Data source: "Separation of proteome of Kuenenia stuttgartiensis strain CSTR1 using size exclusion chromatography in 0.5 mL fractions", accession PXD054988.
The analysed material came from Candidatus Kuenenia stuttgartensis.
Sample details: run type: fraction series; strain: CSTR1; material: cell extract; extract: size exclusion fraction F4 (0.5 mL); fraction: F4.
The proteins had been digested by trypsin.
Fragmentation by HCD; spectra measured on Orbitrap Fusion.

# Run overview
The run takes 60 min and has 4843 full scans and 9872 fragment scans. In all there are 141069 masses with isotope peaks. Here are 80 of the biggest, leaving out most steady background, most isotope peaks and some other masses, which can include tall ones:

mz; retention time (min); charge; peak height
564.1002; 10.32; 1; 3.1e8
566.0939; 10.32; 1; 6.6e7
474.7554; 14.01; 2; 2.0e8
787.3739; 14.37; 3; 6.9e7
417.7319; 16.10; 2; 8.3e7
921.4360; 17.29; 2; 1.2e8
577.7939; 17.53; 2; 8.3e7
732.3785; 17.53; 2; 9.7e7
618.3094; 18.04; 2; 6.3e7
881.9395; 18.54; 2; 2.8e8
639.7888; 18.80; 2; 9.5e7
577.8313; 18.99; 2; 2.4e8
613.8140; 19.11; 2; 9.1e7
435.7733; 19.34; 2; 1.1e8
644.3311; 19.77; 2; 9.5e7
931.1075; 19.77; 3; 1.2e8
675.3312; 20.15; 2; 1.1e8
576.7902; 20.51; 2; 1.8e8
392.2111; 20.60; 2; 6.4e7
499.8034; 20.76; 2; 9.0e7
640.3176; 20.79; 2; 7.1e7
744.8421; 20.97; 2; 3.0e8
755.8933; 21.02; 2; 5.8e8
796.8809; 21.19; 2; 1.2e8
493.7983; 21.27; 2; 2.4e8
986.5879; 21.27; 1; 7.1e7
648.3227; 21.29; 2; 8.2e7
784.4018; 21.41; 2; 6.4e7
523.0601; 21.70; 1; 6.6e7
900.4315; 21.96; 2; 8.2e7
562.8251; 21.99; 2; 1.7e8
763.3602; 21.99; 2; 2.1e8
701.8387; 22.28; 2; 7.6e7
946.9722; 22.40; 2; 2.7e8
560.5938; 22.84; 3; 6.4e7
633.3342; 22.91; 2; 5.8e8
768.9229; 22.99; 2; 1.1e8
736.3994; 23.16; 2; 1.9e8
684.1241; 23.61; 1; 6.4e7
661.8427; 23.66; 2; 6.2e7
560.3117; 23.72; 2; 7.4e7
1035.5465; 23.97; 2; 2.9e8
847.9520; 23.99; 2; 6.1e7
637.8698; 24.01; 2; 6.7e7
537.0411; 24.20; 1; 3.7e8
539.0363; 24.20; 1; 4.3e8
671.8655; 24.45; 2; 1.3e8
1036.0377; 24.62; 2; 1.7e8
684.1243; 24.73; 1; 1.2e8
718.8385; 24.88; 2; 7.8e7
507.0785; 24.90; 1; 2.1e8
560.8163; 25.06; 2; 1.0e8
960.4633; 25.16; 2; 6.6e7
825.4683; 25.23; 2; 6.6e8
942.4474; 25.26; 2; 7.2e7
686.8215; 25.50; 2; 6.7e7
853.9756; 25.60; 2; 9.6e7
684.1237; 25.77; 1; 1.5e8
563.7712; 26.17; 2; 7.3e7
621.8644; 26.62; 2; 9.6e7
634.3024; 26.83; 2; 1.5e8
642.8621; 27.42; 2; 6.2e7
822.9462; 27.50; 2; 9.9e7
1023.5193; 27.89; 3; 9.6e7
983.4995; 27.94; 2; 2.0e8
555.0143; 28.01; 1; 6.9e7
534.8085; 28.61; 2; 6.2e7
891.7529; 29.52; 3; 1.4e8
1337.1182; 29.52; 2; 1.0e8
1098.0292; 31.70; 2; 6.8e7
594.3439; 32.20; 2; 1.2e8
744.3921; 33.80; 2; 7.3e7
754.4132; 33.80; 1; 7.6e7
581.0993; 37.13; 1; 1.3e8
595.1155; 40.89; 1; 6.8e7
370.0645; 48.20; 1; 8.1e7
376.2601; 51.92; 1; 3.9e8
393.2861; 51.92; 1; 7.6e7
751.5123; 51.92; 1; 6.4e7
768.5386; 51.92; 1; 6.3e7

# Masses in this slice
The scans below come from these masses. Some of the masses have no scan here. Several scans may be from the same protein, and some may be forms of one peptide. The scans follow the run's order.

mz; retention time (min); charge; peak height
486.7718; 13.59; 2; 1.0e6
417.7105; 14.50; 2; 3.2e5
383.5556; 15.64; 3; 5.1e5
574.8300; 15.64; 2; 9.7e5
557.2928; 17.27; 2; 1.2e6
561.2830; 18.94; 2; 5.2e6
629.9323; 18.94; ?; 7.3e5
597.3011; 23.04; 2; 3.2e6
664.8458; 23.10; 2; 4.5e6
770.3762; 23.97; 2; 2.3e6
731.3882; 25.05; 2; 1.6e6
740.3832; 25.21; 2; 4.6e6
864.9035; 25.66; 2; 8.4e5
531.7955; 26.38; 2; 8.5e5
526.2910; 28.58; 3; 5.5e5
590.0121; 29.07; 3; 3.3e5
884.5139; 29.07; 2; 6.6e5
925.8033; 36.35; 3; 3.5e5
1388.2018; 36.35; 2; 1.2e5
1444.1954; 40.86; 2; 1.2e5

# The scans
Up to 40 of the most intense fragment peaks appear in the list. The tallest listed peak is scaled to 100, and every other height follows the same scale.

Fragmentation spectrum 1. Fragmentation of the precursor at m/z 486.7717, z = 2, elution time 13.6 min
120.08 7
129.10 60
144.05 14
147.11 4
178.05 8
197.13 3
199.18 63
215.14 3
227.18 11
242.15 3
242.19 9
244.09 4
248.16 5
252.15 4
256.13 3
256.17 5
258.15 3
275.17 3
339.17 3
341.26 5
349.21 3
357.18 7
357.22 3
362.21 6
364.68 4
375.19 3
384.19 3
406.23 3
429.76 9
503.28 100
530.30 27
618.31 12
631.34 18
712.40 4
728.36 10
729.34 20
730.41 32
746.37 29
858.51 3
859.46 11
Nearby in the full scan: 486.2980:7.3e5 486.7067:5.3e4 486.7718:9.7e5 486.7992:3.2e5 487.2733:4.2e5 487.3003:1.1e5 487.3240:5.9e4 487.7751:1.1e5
Matched peaks:
y5: 503.28
a2: 199.18
y1-H2O: 129.10
y7: 746.37
y7-NH3: 729.34
y6: 618.31
y8: 859.46
b2: 227.18
y7-H2O: 728.36
internal IQD: 357.18
y2: 248.16
internal QD: 244.09
y1: 147.11
y7-H2O 2+: 364.68
y5 2+: 252.15
internal PGT: 256.13
y4: 406.23
y3: 349.21
internal IQ: 242.15
Interpretation: IIQDPGTTK (high, 99%)
Likely also present: IKVTPASQK (2+), giving b2 242.19, y2 275.17, b3 341.26, y3 362.21, y5 530.30, y6 631.34, y7 730.41, y8 858.51

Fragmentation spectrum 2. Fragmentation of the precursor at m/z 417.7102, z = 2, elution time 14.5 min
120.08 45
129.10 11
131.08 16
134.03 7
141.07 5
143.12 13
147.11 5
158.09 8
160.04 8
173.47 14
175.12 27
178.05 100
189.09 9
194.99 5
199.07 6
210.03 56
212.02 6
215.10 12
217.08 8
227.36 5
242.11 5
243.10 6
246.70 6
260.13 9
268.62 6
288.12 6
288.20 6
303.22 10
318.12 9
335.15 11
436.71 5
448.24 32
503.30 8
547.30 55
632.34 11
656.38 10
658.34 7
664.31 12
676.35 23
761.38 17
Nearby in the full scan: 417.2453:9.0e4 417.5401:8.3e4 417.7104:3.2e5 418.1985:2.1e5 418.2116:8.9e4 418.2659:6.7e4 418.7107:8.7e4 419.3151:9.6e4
Matched peaks:
y4: 547.30
y3: 448.24
y1: 175.12
y5: 676.35
a2: 131.08
a3: 260.13
y1-NH3: 158.09
y5-H2O: 658.34
b3: 288.12
y2: 288.20
b2-H2O: 141.07
Interpretation: GTEVC(+57.02)LR (low, 45%); or GETVC(+57.02)LR (very low, 20%)
Two adjacent residues could be the other way round.

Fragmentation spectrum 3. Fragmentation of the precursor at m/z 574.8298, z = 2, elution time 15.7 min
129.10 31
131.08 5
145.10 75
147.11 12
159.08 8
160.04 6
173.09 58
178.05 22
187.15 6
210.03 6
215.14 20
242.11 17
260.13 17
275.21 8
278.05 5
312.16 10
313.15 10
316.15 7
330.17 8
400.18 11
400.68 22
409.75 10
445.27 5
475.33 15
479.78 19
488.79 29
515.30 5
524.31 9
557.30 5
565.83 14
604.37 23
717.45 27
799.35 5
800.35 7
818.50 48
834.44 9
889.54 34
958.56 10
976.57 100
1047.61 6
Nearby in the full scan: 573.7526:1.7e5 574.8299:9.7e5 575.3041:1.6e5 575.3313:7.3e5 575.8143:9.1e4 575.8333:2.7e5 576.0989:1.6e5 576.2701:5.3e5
Matched peaks:
y9: 976.57
a2: 145.10
b2: 173.09
y7: 818.50
y8: 889.54
y1-H2O: 129.10
y9 2+: 488.79
y6: 717.45
y5: 604.37
internal TI: 215.14
y9-H2O 2+: 479.78
b3-H2O: 242.11
b3: 260.13
y4: 475.33
prec-H2O 2+: 565.83
y1: 147.11
internal IES-H2O: 312.16
b4-H2O: 313.15
y7 2+: 409.75
y9-H2O: 958.56
y10 2+: 524.31
y2: 275.21
internal IES: 330.17
internal AS: 159.08
internal TI-CO: 187.15
y10: 1047.61
y8 2+: 445.27
internal AS-CO: 131.08
y10-H2O 2+: 515.30
Interpretation: TASATIESLKK (high, 99%)

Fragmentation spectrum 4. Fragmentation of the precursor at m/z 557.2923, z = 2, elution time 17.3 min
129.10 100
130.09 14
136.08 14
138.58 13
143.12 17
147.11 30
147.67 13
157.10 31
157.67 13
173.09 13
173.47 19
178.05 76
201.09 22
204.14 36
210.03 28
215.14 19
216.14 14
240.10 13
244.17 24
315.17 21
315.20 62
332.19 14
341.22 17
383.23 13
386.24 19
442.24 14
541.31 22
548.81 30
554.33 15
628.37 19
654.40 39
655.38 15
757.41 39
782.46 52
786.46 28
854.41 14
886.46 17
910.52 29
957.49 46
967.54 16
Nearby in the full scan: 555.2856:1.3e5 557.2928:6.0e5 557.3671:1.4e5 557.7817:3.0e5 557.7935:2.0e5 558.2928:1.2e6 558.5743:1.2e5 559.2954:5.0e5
Matched peaks:
a2: 129.10
y3: 315.20
y9: 957.49
y7: 757.41
b2: 157.10
y1: 147.11
y4: 386.24
y6: 628.37
y8: 886.46
y1-NH3: 130.09
Interpretation: GVAEEELAPAK (high, 99%)

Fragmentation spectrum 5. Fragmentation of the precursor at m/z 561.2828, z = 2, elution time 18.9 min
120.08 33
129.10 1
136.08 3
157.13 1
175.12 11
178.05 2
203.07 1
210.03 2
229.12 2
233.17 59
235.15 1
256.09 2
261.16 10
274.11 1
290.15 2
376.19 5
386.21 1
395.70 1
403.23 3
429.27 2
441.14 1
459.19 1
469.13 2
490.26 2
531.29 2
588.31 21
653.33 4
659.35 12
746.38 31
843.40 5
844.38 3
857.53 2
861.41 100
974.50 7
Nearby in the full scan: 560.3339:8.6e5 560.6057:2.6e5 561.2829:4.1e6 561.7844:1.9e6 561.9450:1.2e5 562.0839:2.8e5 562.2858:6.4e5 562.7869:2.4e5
Matched peaks:
y8: 861.41
a2: 233.17
Imm-F: 120.08
y7: 746.38
y5: 588.31
y6: 659.35
y1: 175.12
b2: 261.16
y9: 974.50
y8-H2O: 843.40
b3: 376.19
y8-NH3: 844.38
y3: 403.23
internal DSA-H2O: 256.09
y4: 531.29
y2: 290.15
internal ID: 229.12
internal DSA: 274.11
internal DS: 203.07
y3-NH3: 386.21
Interpretation: FIDSAGQIDR (high, 99%)

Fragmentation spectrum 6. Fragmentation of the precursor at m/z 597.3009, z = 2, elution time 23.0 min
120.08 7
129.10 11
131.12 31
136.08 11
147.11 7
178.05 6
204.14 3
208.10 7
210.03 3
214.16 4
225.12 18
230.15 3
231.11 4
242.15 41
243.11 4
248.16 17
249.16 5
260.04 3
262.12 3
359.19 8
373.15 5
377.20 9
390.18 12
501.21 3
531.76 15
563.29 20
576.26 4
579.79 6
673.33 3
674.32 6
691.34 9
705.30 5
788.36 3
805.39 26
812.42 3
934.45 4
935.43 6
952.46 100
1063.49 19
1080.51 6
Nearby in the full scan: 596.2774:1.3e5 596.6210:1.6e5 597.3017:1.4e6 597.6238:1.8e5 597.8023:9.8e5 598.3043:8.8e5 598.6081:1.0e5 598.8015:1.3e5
Matched peaks:
y7: 952.46
b2: 242.15
y6: 805.39
y4: 563.29
y8-NH3: 1063.49
b2-NH3: 225.12
y2: 248.16
y8-H2O 2+: 531.76
internal QFN: 390.18
y1-H2O: 129.10
y5: 691.34
y3: 377.20
y3-H2O: 359.19
Imm-F: 120.08
y1: 147.11
y8: 1080.51
y7-NH3: 935.43
y5-NH3: 674.32
internal NQ: 243.11
internal FNQW: 576.26
a2: 214.16
y7-H2O: 934.45
y6-NH3: 788.36
y5-H2O: 673.33
internal FN: 262.12
y2-H2O: 230.15
Interpretation: LQFNQWETK (high, 99%)

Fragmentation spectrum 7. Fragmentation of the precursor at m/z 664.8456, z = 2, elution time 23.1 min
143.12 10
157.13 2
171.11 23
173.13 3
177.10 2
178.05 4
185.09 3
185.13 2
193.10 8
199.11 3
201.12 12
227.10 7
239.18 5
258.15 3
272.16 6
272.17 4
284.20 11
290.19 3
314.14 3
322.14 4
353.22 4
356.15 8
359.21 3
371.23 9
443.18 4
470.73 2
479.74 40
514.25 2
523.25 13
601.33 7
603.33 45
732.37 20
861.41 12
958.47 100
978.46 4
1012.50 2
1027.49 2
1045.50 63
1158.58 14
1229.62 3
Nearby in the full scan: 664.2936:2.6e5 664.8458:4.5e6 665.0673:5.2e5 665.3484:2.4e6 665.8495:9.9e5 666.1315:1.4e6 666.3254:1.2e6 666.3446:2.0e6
Matched peaks:
y8: 958.47
y9: 1045.50
y5: 603.33
y8 2+: 479.74
b2: 171.11
y6: 732.37
y10: 1158.58
y9 2+: 523.25
internal IS: 201.12
y7: 861.41
b3: 284.20
a2: 143.12
b4: 371.23
internal PEE: 356.15
internal PE: 227.10
internal AIS: 272.16
y2: 272.17
internal SPEE: 443.18
b4-H2O: 353.22
y11: 1229.62
internal IS-CO: 173.13
internal SP: 185.09
y3: 359.21
internal PE-CO: 199.11
internal SPE: 314.14
internal AI-CO: 157.13
internal AI: 185.13
y8-H2O 2+: 470.73
y9-H2O: 1027.49
y9-H2O 2+: 514.25
Interpretation: VAISPEEPFSPR (high, 99%)

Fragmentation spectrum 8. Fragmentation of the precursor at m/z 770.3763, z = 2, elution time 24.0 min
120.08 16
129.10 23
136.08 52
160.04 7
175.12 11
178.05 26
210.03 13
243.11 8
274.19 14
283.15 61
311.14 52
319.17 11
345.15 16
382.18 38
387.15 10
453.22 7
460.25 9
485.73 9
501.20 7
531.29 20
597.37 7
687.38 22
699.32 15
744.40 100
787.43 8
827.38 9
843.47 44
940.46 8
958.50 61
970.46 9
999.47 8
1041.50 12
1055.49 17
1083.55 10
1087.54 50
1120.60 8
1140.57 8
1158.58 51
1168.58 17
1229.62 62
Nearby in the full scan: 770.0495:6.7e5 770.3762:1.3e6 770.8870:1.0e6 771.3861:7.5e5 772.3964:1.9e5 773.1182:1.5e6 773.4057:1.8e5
Matched peaks:
y8: 744.40
y13: 1229.62
a2: 283.15
y10: 958.50
Imm-Y: 136.08
b2: 311.14
y12: 1158.58
y11: 1087.54
y9: 843.47
b3: 382.18
y7: 687.38
y5: 531.29
Imm-F: 120.08
y2: 274.19
y1: 175.12
internal AAED: 387.15
y4: 460.25
y12-H2O: 1140.57
b4: 453.22
Interpretation: YFAAEDVGGVAGEVR (high, 99%)

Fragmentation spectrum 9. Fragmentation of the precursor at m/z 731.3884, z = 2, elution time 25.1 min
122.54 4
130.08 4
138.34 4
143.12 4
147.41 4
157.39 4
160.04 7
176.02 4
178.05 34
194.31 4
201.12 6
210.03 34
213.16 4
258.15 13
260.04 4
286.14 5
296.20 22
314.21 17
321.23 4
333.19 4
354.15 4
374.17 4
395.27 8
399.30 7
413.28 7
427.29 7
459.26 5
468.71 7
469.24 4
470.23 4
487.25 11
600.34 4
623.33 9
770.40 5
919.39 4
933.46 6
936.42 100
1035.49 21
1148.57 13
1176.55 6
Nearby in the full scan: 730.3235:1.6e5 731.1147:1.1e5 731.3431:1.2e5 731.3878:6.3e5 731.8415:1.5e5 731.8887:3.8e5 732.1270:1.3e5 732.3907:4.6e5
Matched peaks:
y8: 936.42
b3-H2O: 296.20
y9: 1035.49
b3: 314.21
y10: 1148.57
internal SIIV: 413.28
y8 2+: 468.71
a4: 399.30
b4: 427.29
b2: 201.12
internal IV: 213.16
y3: 333.19
y8-NH3: 919.39
Interpretation: ISIIVPNYNDASR (fairly high, 90%)

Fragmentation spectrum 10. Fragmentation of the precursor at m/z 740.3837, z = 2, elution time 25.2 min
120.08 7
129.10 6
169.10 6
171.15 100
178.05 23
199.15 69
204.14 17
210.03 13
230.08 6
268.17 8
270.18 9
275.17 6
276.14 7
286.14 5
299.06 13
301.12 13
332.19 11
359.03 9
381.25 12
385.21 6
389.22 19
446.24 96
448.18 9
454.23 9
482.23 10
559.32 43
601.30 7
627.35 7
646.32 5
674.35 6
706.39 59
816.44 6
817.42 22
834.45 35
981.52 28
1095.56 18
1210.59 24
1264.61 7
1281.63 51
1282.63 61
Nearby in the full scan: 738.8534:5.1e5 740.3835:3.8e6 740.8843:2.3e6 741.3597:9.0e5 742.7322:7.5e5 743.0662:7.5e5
Matched peaks:
a2: 171.15
y6: 446.24
b2: 199.15
y13 isotope: 1282.63
y8: 706.39
y13: 1281.63
y7: 559.32
y9: 834.45
y10: 981.52
y12: 1210.59
y9-NH3: 817.42
y5: 389.22
y11: 1095.56
y2: 204.14
internal ADN: 301.12
y4: 332.19
b5-NH3: 482.23
b3: 270.18
internal ADNF: 448.18
y13-NH3: 1264.61
Imm-F: 120.08
internal FQ: 276.14
y3: 275.17
internal DN: 230.08
b4: 385.21
y1-H2O: 129.10
b6: 646.32
internal VAD: 286.14
Interpretation: VVADNFQFIGGGAGK (high, 99%)

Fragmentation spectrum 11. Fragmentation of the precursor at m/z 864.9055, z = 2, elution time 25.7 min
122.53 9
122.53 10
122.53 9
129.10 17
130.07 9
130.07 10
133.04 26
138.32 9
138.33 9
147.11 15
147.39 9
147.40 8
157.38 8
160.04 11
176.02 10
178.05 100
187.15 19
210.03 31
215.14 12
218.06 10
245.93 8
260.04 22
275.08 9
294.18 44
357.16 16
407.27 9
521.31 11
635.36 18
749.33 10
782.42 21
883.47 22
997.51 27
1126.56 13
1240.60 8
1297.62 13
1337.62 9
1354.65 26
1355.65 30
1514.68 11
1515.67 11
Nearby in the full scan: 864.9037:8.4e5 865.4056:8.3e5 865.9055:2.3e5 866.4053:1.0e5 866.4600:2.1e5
Matched peaks:
y2: 294.18
y12 isotope: 1355.65
y8: 997.51
y12: 1354.65
Imm-C(cam): 133.04
y7: 883.47
y6: 782.42
a2: 187.15
y5: 635.36
y1-H2O: 129.10
b3-H2O: 357.16
y1: 147.11
y11: 1297.62
y9: 1126.56
b2: 215.14
y4: 521.31
y13 isotope: 1515.67
y13: 1514.68
y13-NH3 2+: 749.33
internal C(+57.02)G: 218.06
y3: 407.27
internal C(+57.02)GG: 275.08
y12-NH3: 1337.62
y10: 1240.60
Interpretation: LTC(+57.02)GGNENTFNNIFK (high, 99%)

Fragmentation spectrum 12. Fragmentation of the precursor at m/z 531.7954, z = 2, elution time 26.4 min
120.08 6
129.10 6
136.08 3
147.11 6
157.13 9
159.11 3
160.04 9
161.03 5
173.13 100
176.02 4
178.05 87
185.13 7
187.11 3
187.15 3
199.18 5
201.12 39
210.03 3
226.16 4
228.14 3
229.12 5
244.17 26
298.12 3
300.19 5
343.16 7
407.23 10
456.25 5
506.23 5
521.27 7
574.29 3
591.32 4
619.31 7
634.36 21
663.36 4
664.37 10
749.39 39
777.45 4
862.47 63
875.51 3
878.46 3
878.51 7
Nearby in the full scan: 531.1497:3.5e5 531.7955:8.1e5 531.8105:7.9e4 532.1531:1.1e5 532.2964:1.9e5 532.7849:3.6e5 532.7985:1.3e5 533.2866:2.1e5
Matched peaks:
a2: 173.13
y7: 862.47
y6: 749.39
b2: 201.12
y2: 244.17
y5: 634.36
y3: 407.23
internal DLN: 343.16
y4: 521.27
y1: 147.11
y1-H2O: 129.10
internal DLNY: 506.23
internal LD: 229.12
internal LDLN: 456.25
y2-H2O: 226.16
Imm-Y: 136.08
internal LN: 228.14
Interpretation: SLLDLNYPK (high, 99%)

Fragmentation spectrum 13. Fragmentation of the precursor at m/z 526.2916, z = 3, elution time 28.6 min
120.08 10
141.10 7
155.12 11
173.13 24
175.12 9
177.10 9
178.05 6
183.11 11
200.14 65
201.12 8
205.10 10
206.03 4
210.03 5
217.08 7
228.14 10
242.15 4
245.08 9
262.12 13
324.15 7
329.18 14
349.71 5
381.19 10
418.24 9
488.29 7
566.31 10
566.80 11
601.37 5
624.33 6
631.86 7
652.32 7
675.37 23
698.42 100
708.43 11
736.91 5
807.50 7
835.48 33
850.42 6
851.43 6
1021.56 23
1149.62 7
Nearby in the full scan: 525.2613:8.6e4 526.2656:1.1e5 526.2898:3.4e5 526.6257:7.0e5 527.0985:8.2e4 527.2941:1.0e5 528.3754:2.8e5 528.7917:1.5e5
Matched peaks:
y6: 698.42
a2: 200.14
y7: 835.48
internal IS-CO: 173.13
y8: 1021.56
y11 2+: 675.37
internal SIQ: 329.18
y9-NH3 2+: 566.80
internal IS-H2O: 183.11
y9-H2O 2+: 566.31
b2: 228.14
y7 2+: 418.24
y1: 175.12
internal IS: 201.12
internal WH: 324.15
y9: 1149.62
y10 2+: 631.86
y4: 488.29
y5: 601.37
y6 2+: 349.71
internal IQ: 242.15
Interpretation: NISIQWHPLALER (high, 99%)

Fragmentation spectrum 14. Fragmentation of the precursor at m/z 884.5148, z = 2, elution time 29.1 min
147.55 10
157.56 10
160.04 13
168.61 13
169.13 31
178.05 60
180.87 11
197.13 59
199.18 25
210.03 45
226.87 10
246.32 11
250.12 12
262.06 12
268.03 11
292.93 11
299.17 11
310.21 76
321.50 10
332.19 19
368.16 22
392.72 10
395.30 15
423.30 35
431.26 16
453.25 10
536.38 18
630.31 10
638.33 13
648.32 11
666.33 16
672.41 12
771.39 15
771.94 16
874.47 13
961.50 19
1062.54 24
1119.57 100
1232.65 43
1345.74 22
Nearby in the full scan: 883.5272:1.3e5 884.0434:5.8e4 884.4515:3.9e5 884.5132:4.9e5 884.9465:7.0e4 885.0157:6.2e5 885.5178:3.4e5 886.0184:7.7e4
Matched peaks:
y11: 1119.57
internal IPV: 310.21
y12: 1232.65
b4: 423.30
a2: 199.18
y10: 1062.54
y13: 1345.74
y9: 961.50
y3: 332.19
b5: 536.38
y4: 431.26
a4: 395.30
y8: 874.47
y6: 672.41
Interpretation: LIPVLIGTSSDLQVGQK (high, 99%)

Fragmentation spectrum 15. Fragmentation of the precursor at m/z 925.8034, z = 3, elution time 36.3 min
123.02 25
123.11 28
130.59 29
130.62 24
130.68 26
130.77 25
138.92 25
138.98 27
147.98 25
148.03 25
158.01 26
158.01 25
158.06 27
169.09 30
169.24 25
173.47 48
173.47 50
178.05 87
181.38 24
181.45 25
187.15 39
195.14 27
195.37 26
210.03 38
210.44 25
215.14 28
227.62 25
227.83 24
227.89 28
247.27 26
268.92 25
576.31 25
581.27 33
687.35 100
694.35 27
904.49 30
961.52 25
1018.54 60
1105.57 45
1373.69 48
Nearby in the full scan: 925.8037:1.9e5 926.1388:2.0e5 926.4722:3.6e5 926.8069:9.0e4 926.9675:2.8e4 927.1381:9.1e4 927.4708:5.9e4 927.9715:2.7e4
Matched peaks:
y14 2+: 687.35
y10: 1018.54
y14: 1373.69
y11: 1105.57
a2: 187.15
y5: 581.27
y8: 904.49
b2: 215.14
y6: 694.35
y9: 961.52
b5: 576.31
Interpretation: TIFDVIQTDAAINPGNSGGPLLDSFGR (fairly high, 90%)

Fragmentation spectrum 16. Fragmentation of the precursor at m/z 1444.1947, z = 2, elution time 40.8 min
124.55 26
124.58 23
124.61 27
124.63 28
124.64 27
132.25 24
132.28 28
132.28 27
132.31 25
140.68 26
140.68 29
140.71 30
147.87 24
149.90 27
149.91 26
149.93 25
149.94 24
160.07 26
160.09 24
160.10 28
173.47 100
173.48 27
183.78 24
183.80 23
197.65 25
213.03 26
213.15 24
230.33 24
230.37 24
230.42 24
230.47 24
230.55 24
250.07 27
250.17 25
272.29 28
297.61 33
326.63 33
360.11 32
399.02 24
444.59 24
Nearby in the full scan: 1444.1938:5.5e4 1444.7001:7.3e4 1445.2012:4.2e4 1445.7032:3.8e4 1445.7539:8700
Matched peaks: nothing assigned
Interpretation: none found

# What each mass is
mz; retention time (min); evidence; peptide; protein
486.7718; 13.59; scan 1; IIQDPGTTK; RPL31
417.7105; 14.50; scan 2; GTEVC(+57.02)LR (only a guess); -
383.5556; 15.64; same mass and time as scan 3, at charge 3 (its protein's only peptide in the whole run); TASATIESLKK; Exonuclease SbcC (Q1Q501) (rests on one peptide)
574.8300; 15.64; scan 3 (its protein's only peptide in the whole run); TASATIESLKK; Exonuclease SbcC (Q1Q501) (rests on one peptide)
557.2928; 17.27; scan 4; GVAEEELAPAK; narI
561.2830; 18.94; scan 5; FIDSAGQIDR; RPL31
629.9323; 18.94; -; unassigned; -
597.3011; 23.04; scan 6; LQFNQWETK; Ssb
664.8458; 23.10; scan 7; VAISPEEPFSPR; narI
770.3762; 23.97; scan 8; YFAAEDVGGVAGEVR; Glycosyltransferase 2-like domain-containing protein (Q1Q6W0)
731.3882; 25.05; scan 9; ISIIVPNYNDASR; Glycosyltransferase 2-like domain-containing protein (Q1Q6W0)
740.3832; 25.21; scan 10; VVADNFQFIGGGAGK; Ssb
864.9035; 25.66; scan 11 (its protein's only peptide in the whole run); LTC(+57.02)GGNENTFNNIFK; moaA (rests on one peptide)
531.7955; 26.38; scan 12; SLLDLNYPK; Glycosyltransferase 2-like domain-containing protein (Q1Q6W0)
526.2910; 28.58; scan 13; NISIQWHPLALER; narI
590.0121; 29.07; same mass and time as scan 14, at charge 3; LIPVLIGTSSDLQVGQK; Serine protease-like protein (A0A2C9CIJ0)
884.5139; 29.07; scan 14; LIPVLIGTSSDLQVGQK; Serine protease-like protein (A0A2C9CIJ0)
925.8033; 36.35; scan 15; TIFDVIQTDAAINPGNSGGPLLDSFGR; Serine protease-like protein (A0A2C9CIJ0)
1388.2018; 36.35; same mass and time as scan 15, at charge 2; TIFDVIQTDAAINPGNSGGPLLDSFGR; Serine protease-like protein (A0A2C9CIJ0)
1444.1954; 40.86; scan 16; unassigned; -

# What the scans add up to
- Scans 1 and 5: 2 peptides of Large ribosomal subunit protein bL31 (RPL31, Q1Q232, Kuenenia stuttgartiensis). These scans cover residues 49-58 and 68-76 of its 76 residues.
- Scans 4, 7 and 13: 3 peptides of Nitrite:nitrate oxidoreductase subunit gamma (narI, A0A6G7GKX0, Kuenenia stuttgartiensis). These scans cover residues 35-45, 142-153 and 305-317 of its 321 residues.
- Scans 6 and 10: 2 peptides of Single-stranded DNA-binding protein (Ssb, Q1Q7I6, Kuenenia stuttgartiensis). These scans cover residues 81-89 and 99-113 of its 146 residues.
- Scans 8, 9 and 12: 3 peptides of Glycosyltransferase 2-like domain-containing protein (KsCSTR_35080, Q1Q6W0, Kuenenia stuttgartiensis). These scans cover residues 5-17, 24-32 and 104-118 of its 302 residues.
- Scans 14 and 15: 2 peptides of Serine protease-like protein (htrA_3, A0A2C9CIJ0, Kuenenia stuttgartiensis). These scans cover residues 147-163 and 196-222 of its 368 residues.